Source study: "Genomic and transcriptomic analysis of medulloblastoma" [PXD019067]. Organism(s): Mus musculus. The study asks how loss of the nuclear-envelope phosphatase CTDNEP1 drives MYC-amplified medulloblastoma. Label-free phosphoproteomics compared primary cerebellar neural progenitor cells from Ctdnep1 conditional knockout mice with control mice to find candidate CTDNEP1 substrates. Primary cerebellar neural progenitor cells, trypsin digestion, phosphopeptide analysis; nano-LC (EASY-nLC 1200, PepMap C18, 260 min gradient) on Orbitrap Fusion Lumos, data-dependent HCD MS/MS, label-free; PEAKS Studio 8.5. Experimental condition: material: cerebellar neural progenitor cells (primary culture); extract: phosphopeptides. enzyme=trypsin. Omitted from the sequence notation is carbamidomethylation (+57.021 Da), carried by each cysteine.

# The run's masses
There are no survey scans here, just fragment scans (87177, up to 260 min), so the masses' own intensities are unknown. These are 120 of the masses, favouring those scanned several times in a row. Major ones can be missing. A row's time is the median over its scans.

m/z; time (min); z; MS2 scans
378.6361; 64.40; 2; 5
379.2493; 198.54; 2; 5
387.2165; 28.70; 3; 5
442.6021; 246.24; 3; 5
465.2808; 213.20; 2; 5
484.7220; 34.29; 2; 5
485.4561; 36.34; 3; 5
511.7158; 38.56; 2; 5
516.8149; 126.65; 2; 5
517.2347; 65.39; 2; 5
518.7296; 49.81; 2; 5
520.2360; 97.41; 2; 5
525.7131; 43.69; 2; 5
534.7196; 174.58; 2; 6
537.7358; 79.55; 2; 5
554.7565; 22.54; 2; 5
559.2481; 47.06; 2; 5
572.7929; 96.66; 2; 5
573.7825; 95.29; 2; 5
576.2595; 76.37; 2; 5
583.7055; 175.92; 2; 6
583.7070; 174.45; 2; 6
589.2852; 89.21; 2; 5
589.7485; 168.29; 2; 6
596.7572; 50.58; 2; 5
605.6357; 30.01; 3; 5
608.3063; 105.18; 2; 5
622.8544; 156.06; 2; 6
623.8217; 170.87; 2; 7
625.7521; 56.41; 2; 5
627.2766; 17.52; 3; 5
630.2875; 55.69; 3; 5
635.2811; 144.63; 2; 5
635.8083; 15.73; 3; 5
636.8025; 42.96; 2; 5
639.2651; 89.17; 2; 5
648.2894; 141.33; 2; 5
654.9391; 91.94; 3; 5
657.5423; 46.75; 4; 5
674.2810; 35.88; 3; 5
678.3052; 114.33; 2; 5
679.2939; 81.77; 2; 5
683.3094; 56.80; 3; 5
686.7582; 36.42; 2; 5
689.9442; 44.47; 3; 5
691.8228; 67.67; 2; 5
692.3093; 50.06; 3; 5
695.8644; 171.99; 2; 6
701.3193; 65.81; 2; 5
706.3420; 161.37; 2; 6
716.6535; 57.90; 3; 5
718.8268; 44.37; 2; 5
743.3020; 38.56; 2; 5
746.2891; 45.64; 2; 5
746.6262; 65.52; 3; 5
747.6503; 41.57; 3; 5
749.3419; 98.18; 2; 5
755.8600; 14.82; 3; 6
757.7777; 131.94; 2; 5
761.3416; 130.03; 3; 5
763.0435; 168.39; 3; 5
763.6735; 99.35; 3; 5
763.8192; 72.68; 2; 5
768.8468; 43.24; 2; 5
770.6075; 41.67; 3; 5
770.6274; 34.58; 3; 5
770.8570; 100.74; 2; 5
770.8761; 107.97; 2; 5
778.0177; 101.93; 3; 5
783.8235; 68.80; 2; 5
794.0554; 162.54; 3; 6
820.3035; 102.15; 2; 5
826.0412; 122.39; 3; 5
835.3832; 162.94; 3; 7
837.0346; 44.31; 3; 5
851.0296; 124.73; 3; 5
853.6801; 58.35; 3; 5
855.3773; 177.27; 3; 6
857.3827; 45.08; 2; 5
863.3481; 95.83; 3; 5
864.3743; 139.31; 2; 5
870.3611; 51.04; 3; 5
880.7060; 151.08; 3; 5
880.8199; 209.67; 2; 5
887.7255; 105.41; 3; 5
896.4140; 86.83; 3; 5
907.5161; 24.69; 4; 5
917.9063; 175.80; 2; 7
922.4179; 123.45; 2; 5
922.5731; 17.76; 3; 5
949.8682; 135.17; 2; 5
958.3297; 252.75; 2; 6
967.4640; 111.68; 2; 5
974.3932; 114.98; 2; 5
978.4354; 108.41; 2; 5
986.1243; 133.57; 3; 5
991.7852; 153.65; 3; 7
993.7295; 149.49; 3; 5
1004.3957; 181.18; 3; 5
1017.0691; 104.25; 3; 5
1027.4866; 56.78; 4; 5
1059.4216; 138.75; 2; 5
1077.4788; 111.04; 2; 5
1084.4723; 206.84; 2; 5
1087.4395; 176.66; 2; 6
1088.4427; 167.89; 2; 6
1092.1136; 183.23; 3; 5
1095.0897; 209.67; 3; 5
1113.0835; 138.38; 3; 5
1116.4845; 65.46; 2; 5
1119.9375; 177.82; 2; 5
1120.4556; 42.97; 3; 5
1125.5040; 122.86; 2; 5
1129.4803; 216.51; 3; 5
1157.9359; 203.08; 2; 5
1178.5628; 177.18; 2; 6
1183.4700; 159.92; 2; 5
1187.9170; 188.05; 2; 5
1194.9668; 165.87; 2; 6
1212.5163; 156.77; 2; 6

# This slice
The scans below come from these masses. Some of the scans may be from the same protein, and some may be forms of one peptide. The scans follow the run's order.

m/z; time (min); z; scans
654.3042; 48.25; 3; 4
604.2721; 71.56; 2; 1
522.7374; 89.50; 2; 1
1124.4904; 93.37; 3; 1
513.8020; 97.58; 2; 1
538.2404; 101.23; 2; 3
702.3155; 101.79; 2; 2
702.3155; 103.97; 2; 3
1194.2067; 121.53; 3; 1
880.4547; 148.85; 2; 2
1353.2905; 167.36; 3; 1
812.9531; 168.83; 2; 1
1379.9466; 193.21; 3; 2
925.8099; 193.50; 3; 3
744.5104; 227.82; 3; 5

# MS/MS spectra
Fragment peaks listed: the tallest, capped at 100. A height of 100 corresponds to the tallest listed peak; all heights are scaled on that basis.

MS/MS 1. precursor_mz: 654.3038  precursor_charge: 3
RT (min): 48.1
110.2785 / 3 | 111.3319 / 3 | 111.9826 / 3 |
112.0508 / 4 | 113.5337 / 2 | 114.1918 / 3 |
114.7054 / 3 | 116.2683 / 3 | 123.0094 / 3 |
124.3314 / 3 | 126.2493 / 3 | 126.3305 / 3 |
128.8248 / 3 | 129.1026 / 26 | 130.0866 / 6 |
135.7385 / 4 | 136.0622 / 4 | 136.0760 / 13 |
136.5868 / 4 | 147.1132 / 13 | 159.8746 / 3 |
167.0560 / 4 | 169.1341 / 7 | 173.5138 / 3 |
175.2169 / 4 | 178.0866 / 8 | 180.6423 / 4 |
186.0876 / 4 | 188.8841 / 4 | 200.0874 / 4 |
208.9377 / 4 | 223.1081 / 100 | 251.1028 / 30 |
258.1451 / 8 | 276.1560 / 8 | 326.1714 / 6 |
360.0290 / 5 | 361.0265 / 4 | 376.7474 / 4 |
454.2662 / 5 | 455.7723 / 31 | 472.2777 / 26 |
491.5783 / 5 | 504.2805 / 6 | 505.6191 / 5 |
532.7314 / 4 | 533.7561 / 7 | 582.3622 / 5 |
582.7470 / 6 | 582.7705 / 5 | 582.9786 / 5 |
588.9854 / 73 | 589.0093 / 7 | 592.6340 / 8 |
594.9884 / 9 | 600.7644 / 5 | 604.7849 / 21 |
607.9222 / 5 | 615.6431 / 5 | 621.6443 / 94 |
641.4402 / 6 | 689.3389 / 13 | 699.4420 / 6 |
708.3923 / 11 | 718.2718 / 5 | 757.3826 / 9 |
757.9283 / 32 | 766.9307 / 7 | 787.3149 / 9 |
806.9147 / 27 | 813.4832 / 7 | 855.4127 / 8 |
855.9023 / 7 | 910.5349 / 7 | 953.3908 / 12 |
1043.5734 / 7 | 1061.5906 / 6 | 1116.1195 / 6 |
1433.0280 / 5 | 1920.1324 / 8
Peptide: SYVNRS[+79.9663]PS[+79.9663]PNVKPVEK (prob. 99%)
Source protein: BCLAF1 and THRAP3 family member 3 (Bclaf3, A2AG58)
Fragment ions: 223.1081: a2 | 621.6443: precursor-H3PO4^3 | 455.7723: y8^2 | 251.1028: b2 | 806.9147: y14-H3PO4^2 | 472.2777: y4 | 129.1026: y1-H2O | 147.1132: y1 | 136.0760: immonium Y | 689.3389: b6-H3PO4 | 953.3908: b8-H3PO4 | 787.3149: b6 | 757.3826: y13-H3PO4^2 | 276.1560: y2 | 258.1451: y2-H2O | 855.9023: y14^2 | 813.4832: y7 | 910.5349: y8 | 582.7470: b10-H3PO4^2 | 130.0866: y1-NH3 | 326.1714: int(PVE) | 699.4420: y6 | 454.2662: y4-H2O | 582.3622: y5-H2O

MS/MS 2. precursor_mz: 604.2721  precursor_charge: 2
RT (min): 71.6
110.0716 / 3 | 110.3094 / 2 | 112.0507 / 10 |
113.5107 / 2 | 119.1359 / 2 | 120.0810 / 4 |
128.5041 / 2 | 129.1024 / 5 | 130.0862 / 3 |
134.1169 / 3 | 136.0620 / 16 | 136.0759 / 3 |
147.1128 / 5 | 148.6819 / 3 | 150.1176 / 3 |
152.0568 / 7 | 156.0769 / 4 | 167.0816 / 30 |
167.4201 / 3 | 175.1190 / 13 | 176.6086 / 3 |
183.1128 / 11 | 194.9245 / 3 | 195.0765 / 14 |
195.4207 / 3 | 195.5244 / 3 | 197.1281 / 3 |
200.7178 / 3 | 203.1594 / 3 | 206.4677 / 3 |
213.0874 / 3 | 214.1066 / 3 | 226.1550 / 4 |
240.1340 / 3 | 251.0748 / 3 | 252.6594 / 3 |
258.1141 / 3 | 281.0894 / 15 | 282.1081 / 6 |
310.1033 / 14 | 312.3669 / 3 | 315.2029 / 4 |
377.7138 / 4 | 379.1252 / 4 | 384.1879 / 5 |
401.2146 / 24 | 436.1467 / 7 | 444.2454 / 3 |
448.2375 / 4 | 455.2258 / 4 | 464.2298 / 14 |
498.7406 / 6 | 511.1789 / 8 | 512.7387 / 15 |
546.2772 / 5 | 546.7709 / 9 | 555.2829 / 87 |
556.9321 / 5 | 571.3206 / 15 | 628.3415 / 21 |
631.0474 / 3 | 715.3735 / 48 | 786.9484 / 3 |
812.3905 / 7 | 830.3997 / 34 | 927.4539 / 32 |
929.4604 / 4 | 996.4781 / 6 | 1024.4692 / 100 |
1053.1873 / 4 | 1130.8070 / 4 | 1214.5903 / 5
Peptide: IS[+79.9663]PDSGGLPER (prob. 99%)
Source protein: Far upstream element-binding protein 2 (Khsrp, Q3U0V1)
Fragment ions: 555.2829: precursor-H3PO4^2 | 715.3735: y7 | 830.3997: y8 | 927.4539: y9 | 401.2146: y3 | 628.3415: y6 | 571.3206: y5 | 281.0894: b2 | 464.2298: y9^2 | 175.1190: y1 | 183.1128: b2-H3PO4 | 812.3905: y8-H2O | 498.7406: y10-H3PO4^2 | 996.4781: y10-H3PO4 | 384.1879: y3-NH3 | 455.2258: y9-H2O^2 | 213.0874: int(PD)

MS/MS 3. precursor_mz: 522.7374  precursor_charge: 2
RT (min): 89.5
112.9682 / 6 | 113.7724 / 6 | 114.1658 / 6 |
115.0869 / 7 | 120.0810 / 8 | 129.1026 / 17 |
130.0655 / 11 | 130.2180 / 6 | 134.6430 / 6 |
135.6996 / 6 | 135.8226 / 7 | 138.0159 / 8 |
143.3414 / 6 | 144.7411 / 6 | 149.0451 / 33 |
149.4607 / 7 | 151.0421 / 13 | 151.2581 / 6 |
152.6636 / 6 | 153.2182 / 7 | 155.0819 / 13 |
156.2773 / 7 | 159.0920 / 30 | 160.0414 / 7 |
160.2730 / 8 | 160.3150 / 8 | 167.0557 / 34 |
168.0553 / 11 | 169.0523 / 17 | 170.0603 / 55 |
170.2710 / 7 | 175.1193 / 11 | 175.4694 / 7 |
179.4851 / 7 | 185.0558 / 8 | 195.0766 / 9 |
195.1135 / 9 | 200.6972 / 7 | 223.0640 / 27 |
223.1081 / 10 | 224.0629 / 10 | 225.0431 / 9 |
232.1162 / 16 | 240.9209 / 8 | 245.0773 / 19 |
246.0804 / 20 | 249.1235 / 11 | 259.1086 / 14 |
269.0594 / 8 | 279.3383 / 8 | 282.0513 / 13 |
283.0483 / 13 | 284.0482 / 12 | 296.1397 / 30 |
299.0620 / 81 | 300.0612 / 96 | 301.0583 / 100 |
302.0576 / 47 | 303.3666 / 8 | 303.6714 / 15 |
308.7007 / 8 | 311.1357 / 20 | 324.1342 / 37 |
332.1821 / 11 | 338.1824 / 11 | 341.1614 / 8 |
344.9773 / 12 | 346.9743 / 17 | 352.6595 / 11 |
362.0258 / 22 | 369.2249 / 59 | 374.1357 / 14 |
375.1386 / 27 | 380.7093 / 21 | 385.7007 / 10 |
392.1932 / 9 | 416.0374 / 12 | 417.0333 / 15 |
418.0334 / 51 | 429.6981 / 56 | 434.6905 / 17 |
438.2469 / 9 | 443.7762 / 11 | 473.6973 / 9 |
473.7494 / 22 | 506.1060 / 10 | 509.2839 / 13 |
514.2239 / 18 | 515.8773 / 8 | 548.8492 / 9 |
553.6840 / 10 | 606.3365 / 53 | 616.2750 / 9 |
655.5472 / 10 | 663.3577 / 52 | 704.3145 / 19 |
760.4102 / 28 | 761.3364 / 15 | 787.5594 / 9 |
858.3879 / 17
Peptide: WPGPAS[+79.9663]PPR (prob. 99%)
Source protein: Activated CDC42 kinase 1 (Tnk2, O54967)
Fragment ions: 369.2249: y3 | 429.6981: y8^2 | 606.3365: y6-H3PO4 | 663.3577: y7-H3PO4 | 159.0920: immonium W | 760.4102: y8-H3PO4 | 473.7494: precursor-H3PO4^2 | 380.7093: y8-H3PO4^2 | 704.3145: y6 | 514.2239: precursor-NH3^2 | 858.3879: y8 | 761.3364: y7 | 303.6714: y6-H3PO4^2 | 509.2839: y5-H3PO4 | 332.1821: y7-H3PO4^2 | 175.1193: y1 | 352.6595: y6^2 | 438.2469: y4-H3PO4 | 341.1614: b3

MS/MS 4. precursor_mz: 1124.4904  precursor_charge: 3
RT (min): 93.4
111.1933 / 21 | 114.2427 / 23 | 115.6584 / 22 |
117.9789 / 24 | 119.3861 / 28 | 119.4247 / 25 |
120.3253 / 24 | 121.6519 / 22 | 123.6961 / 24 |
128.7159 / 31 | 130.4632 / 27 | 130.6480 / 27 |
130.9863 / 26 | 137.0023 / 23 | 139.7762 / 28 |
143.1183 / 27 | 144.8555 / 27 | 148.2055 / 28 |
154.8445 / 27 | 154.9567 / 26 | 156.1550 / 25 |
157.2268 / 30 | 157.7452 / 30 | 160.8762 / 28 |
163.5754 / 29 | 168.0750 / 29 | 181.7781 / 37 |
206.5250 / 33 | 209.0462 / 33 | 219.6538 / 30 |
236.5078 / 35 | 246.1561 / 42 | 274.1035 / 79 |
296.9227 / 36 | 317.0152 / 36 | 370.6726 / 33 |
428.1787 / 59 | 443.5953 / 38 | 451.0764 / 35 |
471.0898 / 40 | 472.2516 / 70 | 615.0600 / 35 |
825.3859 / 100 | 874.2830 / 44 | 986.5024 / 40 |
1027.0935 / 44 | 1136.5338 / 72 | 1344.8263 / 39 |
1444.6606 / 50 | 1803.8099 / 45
Peptide: SEGLSQEATPSQDLIQHSCS[+79.9663]PVDHSEPEAR (prob. 35%); else SEGLSQEATPSQDLIQHS[+79.9663]CSPVDHSEPEAR (prob. 10%); else SEGLSQEAT[+79.9663]PSQDLIQHSCSPVDHSEPEAR (prob. 5%)
Source protein: Ubiquitin carboxyl-terminal hydrolase 36 (Usp36, B1AQJ2), if the peptide is right
Fragment ions (first sequence): 825.3859: y7 | 274.1035: b3 | 1136.5338: y10 | 472.2516: y4 | 428.1787: int(PSQD) | 246.1561: y2

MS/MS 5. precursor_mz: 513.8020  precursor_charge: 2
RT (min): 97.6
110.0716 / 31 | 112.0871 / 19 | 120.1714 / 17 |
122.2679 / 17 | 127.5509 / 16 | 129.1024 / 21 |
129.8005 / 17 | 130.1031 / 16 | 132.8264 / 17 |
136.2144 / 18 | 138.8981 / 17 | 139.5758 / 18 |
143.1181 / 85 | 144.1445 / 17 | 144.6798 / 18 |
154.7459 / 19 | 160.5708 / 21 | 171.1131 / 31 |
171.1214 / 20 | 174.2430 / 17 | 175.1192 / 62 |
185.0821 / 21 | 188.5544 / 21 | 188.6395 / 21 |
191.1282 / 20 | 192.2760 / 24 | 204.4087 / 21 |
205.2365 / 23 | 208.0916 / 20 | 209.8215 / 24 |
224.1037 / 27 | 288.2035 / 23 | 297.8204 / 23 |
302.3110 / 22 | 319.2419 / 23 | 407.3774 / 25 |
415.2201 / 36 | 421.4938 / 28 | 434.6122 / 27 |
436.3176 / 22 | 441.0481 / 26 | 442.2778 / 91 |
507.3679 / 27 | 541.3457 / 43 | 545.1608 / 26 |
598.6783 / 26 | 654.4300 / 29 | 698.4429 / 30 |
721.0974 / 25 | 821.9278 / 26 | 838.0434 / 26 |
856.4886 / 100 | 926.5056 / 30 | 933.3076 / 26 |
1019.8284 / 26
Peptide: AVDSLVPIGR (prob. 90%)
Source protein: ATP synthase F(1) complex subunit alpha, mitochondrial (Atp5f1a, Q03265)
Fragment ions: 856.4886: y8 | 442.2778: y4 | 143.1181: a2 | 175.1192: y1 | 541.3457: y5 | 415.2201: int(VDSL) | 171.1131: b2 | 654.4300: y6 | 112.0871: immonium R-NH3

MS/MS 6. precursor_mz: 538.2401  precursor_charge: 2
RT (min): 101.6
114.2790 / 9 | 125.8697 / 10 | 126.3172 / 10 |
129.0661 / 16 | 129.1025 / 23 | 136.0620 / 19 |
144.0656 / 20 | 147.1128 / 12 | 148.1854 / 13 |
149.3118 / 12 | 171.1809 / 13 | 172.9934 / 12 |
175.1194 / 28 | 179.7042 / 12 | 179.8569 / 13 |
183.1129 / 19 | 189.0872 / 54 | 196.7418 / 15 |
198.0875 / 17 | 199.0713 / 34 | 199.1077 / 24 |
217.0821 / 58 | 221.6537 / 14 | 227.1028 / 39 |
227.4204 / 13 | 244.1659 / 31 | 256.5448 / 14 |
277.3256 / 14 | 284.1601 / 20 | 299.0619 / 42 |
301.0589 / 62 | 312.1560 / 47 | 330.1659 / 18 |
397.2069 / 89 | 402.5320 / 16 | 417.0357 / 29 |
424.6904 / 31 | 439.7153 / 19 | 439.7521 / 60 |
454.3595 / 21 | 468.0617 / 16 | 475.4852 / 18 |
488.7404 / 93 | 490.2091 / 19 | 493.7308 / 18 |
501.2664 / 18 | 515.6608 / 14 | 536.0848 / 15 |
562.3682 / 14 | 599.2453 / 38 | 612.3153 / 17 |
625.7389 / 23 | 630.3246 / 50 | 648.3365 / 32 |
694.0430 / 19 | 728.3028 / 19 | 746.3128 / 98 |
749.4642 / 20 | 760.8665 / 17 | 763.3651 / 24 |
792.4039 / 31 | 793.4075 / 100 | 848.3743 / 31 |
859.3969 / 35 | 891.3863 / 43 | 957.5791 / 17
Peptide: DTIFSTS[+79.9663]PK (prob. 85%); else DTIFST[+79.9663]SPK (prob. 10%)
Source protein: Ubiquitin carboxyl-terminal hydrolase 36 (Usp36, B1AQJ2)
Fragment ions (first sequence): 746.3128: y6 | 217.0821: b2 | 189.0872: a2 | 312.1560: b3-H2O | 599.2453: y5 | 859.3969: y7 | 199.0713: b2-H2O | 648.3365: y6-H3PO4 | 244.1659: y2 | 129.1025: y1-H2O | 728.3028: y6-H2O | 501.2664: y5-H3PO4 | 330.1659: b3 | 147.1128: y1

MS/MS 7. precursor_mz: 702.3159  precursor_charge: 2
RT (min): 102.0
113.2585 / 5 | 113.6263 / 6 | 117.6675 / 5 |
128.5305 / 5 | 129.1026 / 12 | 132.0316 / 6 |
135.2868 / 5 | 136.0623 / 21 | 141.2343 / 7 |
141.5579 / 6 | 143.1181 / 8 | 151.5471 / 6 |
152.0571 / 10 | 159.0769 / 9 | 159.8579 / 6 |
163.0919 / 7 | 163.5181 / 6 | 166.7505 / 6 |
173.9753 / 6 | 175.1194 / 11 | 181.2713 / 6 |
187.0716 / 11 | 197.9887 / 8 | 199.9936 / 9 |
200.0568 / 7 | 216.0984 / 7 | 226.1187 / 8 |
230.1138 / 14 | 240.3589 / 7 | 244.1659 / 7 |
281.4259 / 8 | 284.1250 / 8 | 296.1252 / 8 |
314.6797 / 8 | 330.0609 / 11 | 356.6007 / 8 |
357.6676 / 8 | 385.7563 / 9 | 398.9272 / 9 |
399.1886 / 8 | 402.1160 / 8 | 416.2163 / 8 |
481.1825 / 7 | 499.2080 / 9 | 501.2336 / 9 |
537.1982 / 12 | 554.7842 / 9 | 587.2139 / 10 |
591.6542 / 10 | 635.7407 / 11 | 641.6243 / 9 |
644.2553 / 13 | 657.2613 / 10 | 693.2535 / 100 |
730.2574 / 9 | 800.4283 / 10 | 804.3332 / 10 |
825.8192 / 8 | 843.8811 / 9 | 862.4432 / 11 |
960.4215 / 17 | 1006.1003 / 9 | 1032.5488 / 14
Peptide: SGEGLGVFQQSS[+79.9663]K (prob. 60%); else SGEGLGVFQQS[+79.9663]SK (prob. 30%)
Source protein: Solute carrier family 15 member 4 (Slc15a4, Q91W98)
Fragment ions (first sequence): 960.4215: y8 | 1032.5488: y10-H3PO4 | 129.1026: y1-H2O | 862.4432: y8-H3PO4 | 804.3332: y6 | 657.2613: y5 | 501.2336: b6

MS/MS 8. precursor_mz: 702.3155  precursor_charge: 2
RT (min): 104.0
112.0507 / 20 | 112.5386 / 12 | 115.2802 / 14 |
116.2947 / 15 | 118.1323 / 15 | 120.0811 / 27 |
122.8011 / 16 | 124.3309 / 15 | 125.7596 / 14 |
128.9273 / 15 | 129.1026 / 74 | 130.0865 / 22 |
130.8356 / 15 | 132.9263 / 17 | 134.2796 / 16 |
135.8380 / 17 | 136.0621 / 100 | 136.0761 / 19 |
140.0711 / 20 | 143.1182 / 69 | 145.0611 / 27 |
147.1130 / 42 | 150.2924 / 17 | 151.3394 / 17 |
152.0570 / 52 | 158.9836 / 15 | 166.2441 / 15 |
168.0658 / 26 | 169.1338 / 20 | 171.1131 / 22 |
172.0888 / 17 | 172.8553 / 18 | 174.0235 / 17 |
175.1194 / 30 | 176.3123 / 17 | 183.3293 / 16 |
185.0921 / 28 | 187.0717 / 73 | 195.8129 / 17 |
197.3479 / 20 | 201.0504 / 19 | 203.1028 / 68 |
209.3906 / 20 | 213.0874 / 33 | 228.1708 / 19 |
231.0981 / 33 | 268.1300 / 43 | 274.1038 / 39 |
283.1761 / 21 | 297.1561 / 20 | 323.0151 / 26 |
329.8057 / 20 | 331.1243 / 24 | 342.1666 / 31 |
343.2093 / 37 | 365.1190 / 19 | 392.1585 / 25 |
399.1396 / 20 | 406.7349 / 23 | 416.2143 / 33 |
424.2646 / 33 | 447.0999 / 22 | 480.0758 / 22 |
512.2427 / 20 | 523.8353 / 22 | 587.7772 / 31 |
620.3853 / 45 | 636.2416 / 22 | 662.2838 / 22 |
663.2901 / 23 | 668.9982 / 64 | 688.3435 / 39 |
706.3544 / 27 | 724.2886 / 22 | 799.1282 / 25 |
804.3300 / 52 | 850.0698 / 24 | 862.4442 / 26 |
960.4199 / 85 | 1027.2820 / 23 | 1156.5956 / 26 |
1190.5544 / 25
Peptide: SGEGLGVFQQS[+79.9663]SK (prob. 60%); else SGEGLGVFQQSS[+79.9663]K (prob. 35%)
Source protein: Solute carrier family 15 member 4 (Slc15a4, Q91W98)
Fragment ions (first sequence): 960.4199: y8 | 129.1026: y1-H2O | 804.3300: y6 | 147.1130: y1 | 274.1038: b3 | 120.0811: immonium F | 145.0611: b2 | 706.3544: y6-H3PO4 | 862.4442: y8-H3PO4 | 331.1243: b4 | 130.0865: y1-NH3

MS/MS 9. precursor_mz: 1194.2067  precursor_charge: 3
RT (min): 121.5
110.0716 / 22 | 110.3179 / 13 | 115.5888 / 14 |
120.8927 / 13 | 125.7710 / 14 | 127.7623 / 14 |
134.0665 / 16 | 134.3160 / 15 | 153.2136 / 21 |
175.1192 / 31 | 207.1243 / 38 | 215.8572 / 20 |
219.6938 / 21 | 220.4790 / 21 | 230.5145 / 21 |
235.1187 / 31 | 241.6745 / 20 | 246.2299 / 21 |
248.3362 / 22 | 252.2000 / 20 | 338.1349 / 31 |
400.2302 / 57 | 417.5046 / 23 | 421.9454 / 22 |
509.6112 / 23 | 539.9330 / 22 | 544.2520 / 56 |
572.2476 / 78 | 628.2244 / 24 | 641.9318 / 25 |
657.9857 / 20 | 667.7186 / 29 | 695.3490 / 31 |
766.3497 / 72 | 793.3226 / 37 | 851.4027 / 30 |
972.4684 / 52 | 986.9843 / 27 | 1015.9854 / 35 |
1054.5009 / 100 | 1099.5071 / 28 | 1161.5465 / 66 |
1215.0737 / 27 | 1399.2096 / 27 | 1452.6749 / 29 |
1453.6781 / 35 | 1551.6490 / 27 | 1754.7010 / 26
Peptide: [-17.0265]-QPEPHPGSLQPHQDLGLESPAGQTESSPES[+79.9663]PQR (prob. 90%)
Source protein: Coiled-coil domain-containing protein 86 (Ccdc86, Q9JJ89)
Fragment ions: 1054.5009: b10 | 572.2476: b5 | 766.3497: b14^2 | 1161.5465: precursor-H3PO4^3 | 400.2302: y3 | 544.2520: a5 | 972.4684: b18^2 | 207.1243: int(PH-CO) | 793.3226: y6 | 1453.6781: y14-H3PO4 isotope | 1015.9854: b19^2 | 235.1187: int(PH) | 338.1349: b3 | 695.3490: y6-H3PO4 | 175.1192: y1 | 851.4027: b16^2 | 1452.6749: y14-H3PO4 | 1099.5071: y10-H3PO4 | 1215.0737: y23-H3PO4^2 | 110.0716: immonium H

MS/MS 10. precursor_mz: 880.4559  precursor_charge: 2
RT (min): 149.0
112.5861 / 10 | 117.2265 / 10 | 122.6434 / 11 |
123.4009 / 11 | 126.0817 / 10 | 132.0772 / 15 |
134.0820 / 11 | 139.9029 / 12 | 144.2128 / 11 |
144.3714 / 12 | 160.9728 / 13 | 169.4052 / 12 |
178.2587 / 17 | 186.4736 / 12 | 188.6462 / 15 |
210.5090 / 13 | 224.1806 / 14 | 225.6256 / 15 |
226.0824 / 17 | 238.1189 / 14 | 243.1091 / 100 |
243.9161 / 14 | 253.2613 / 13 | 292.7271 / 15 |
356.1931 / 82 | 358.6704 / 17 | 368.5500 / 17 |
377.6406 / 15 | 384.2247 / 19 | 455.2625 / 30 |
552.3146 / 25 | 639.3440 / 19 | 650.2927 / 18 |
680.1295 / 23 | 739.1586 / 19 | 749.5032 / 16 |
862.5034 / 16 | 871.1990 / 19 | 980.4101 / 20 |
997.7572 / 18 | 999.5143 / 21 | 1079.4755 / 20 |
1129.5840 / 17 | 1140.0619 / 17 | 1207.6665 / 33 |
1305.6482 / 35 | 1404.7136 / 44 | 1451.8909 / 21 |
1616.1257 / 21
Peptide: NQLVLIVNESPAS[+79.9663]PAK (prob. 95%)
Source protein: Sal-like protein 1 (Sall1, Q9ER74)
Fragment ions: 243.1091: b2 | 356.1931: b3 | 1404.7136: y13 | 1305.6482: y12 | 1207.6665: b11 | 455.2625: b4 | 552.3146: y6-H3PO4 | 980.4101: y9 | 1079.4755: y10 | 639.3440: y7-H3PO4 | 384.2247: y4-H3PO4 | 650.2927: y6 | 226.0824: b2-NH3

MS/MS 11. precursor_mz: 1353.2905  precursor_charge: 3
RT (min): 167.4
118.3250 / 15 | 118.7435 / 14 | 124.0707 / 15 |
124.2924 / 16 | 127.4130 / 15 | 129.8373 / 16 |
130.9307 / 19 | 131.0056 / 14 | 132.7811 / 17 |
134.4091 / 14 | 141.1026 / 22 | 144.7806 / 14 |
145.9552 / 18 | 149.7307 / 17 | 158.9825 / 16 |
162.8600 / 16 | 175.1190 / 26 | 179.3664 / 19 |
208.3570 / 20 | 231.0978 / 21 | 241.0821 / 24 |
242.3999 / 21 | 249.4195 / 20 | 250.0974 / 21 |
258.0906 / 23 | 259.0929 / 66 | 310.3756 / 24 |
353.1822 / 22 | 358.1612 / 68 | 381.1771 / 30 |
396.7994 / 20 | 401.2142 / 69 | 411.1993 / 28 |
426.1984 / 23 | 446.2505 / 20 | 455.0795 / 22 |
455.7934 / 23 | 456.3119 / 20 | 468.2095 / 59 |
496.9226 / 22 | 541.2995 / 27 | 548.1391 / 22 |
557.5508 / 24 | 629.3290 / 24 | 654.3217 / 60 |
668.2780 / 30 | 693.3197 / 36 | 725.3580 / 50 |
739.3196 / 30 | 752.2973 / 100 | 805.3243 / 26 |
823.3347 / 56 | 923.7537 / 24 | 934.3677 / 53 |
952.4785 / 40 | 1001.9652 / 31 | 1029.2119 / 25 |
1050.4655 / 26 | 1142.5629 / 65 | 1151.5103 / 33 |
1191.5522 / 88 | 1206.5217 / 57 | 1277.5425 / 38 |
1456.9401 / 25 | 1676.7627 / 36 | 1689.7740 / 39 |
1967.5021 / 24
Peptide: EEVIPGSPEPCPGQQAPGPEPSQPAQELTVQAPSS[+79.9663]PER (prob. 75%); else EEVIPGSPEPCPGQQAPGPEPSQPAQELTVQAPS[+79.9663]SPER (prob. 15%)
Source protein: Coiled-coil domain-containing protein 86 (Ccdc86, Q9JJ89)
Fragment ions (first sequence): 752.2973: y6 | 1191.5522: y22^2 | 401.2142: y3 | 358.1612: b3 | 259.0929: b2 | 1142.5629: y22-H3PO4^2 | 654.3217: y6-H3PO4 | 468.2095: int(PGSPE) | 823.3347: y7 | 934.3677: y8-NH3 | 725.3580: y7-H3PO4 | 952.4785: y9-H3PO4 | 1689.7740: y15 | 1676.7627: b16 | 1151.5103: y10 | 381.1771: int(PGPE) | 668.2780: int(PCPGQQ) | 411.1993: int(PGQQ) | 1050.4655: y9 | 805.3243: y7-H2O | 175.1190: y1 | 241.0821: b2-H2O | 258.0906: int(PC) | 426.1984: int(PAQE) | 231.0978: a2

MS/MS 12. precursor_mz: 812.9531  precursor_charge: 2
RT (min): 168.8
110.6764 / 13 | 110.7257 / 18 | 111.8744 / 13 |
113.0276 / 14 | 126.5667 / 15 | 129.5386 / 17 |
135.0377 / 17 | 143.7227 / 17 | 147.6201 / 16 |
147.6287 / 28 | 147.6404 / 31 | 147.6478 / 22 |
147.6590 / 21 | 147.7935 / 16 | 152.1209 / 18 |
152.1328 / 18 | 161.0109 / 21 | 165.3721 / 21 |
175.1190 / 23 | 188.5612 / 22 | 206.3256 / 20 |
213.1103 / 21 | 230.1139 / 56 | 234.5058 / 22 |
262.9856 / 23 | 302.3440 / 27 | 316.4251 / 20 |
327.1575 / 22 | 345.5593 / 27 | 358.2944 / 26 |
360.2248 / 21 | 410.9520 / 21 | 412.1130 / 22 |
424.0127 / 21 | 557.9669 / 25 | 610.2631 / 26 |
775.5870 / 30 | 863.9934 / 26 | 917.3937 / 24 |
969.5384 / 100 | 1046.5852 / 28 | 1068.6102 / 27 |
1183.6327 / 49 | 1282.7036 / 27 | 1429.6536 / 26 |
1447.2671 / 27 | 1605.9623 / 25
Peptide: TGAIVDVPVGEELLGR (prob. 90%)
Source protein: ATP synthase F(1) complex subunit alpha, mitochondrial (Atp5f1a, Q03265)
Fragment ions: 969.5384: y9 | 230.1139: b3 | 1183.6327: y11 | 1068.6102: y10 | 1282.7036: y12 | 175.1190: y1

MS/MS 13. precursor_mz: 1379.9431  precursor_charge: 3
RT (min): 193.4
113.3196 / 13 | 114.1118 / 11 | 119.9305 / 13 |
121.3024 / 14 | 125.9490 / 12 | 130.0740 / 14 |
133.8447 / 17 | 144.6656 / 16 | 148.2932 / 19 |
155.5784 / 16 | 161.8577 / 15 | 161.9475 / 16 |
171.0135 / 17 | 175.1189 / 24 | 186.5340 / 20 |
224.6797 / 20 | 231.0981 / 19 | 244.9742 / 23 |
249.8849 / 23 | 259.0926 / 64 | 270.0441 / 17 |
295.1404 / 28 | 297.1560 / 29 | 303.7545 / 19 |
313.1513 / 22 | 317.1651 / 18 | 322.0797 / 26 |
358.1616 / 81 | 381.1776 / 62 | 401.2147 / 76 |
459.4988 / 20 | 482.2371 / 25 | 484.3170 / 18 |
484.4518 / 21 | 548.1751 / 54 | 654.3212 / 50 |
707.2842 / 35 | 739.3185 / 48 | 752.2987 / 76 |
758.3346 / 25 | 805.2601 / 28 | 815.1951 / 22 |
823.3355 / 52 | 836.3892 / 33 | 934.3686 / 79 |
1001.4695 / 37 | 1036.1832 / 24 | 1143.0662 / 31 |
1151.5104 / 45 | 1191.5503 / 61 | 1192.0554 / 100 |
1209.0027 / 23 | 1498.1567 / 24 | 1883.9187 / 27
Peptide: EEVIPGS[+79.9663]PEPCPGQQAPGPEPSQPAQELTVQAPSS[+79.9663]PER (prob. 50%); else EEVIPGS[+79.9663]PEPCPGQQAPGPEPSQPAQELTVQAPS[+79.9663]SPER (prob. 10%)
Source protein: Coiled-coil domain-containing protein 86 (Ccdc86, Q9JJ89), if the peptide is right
Fragment ions (first sequence): 1192.0554: y22^2 isotope | 358.1616: b3 | 934.3686: y8-NH3 | 752.2987: y6 | 401.2147: y3 | 259.0926: b2 | 381.1776: int(PGPE) | 1191.5503: y22^2 | 548.1751: int(PGS[+79.9663]PE) | 823.3355: y7 | 654.3212: y6-H3PO4 | 1151.5104: y10 | 1001.4695: y18^2 | 836.3892: y15-H2O^2 | 297.1560: int(QAP) | 295.1404: int(PSQ-H2O) | 322.0797: int(PGS[+79.9663]) | 482.2371: int(PGQQA) | 175.1189: y1 | 313.1513: int(PSQ) | 231.0981: a2

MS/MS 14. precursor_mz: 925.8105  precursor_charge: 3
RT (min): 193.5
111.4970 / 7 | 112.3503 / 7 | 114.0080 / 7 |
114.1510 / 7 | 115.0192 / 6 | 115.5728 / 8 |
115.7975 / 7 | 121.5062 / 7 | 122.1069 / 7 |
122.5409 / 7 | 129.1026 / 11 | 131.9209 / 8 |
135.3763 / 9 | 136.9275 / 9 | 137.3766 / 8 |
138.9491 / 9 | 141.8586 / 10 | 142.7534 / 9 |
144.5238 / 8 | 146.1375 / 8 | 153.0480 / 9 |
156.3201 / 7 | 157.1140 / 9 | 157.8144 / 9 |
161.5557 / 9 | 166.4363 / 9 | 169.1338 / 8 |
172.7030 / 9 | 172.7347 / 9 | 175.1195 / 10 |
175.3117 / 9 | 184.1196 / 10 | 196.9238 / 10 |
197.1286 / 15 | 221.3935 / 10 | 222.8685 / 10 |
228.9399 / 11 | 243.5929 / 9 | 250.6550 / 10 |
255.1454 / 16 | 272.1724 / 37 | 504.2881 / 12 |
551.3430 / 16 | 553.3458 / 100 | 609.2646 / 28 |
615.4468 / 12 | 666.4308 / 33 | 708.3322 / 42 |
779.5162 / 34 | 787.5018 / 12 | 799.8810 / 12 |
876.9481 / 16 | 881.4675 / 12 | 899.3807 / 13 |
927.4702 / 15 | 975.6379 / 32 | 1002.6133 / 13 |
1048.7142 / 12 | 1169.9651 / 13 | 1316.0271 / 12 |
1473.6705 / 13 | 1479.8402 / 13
Peptide: DAPTSHVPQGPLSSSATS[+79.9663]PVLLPALPR (prob. 65%); else DAPTSHVPQGPLSSSAT[+79.9663]SPVLLPALPR (prob. 5%); else DAPTSHVPQGPLSSS[+79.9663]ATSPVLLPALPR (prob. 5%); else DAPTSHVPQGPLS[+79.9663]SSATSPVLLPALPR (prob. 5%)
Source protein: Sal-like protein 1 (Sall1, Q9ER74)
Fragment ions (first sequence): 553.3458: y5 | 708.3322: b7 | 272.1724: y2 | 779.5162: y7 | 666.4308: y6 | 975.6379: y9 | 609.2646: b6 | 255.1454: y2-NH3 | 175.1195: y1

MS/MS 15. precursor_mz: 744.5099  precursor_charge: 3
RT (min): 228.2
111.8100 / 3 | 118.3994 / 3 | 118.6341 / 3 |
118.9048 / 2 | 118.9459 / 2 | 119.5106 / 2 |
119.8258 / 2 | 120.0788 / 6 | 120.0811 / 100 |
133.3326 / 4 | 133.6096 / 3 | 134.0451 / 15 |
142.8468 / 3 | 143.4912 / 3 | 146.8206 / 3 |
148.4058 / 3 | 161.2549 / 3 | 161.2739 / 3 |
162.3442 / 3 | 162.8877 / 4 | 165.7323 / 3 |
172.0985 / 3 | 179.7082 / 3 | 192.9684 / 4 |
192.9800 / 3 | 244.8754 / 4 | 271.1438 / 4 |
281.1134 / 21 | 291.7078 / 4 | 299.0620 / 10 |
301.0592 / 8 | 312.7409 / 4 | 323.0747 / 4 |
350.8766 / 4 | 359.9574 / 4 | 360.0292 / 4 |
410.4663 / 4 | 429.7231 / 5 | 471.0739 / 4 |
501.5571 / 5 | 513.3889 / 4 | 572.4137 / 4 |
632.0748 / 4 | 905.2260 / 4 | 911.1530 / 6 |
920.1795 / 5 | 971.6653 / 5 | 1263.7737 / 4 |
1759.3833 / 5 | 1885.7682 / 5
Peptide: unassigned

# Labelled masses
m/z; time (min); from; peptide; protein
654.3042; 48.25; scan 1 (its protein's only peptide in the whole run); SYVNRS[+79.9663]PS[+79.9663]PNVKPVEK; Bclaf3 (rests on one peptide)
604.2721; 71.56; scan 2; IS[+79.9663]PDSGGLPER; Khsrp
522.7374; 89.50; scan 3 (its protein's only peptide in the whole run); WPGPAS[+79.9663]PPR; Tnk2 (rests on one peptide)
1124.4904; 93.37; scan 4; SEGLSQEATPSQDLIQHSCS[+79.9663]PVDHSEPEAR (only a guess); Usp36, if the peptide is right
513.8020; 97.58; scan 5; AVDSLVPIGR; Atp5f1a
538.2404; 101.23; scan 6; DTIFSTS[+79.9663]PK (site uncertain); Usp36
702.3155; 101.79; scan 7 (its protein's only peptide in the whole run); SGEGLGVFQQSS[+79.9663]K (site uncertain); Slc15a4 (rests on one peptide)
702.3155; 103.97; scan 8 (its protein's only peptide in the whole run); SGEGLGVFQQS[+79.9663]SK (site uncertain); Slc15a4 (rests on one peptide)
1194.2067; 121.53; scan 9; [-17.0265]-QPEPHPGSLQPHQDLGLESPAGQTESSPES[+79.9663]PQR; Ccdc86
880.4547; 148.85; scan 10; NQLVLIVNESPAS[+79.9663]PAK; Sall1
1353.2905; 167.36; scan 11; EEVIPGSPEPCPGQQAPGPEPSQPAQELTVQAPSS[+79.9663]PER (site uncertain); Ccdc86
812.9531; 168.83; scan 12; TGAIVDVPVGEELLGR; Atp5f1a
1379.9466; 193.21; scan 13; EEVIPGS[+79.9663]PEPCPGQQAPGPEPSQPAQELTVQAPSS[+79.9663]PER (only a guess); Ccdc86, if the peptide is right
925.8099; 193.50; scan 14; DAPTSHVPQGPLSSSATS[+79.9663]PVLLPALPR (site uncertain); Sall1
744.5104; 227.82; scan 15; unknown; -

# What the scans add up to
- Scans 5 and 12: 2 peptides of ATP synthase F(1) complex subunit alpha, mitochondrial (Atp5f1a, Q03265). These scans cover residues 134-149 and 195-204 of its 553 residues.
- Scans 9 and 11: 2 peptides of Coiled-coil domain-containing protein 86 (Ccdc86, Q9JJ89). These scans cover residues 165-197 and 219-256 of its 426 residues. Scan 13 may belong here too.
- Scans 10 and 14: 2 peptides of Sal-like protein 1 (Sall1, Q9ER74). These scans cover residues 68-83 and 1101-1127 of its 1322 residues.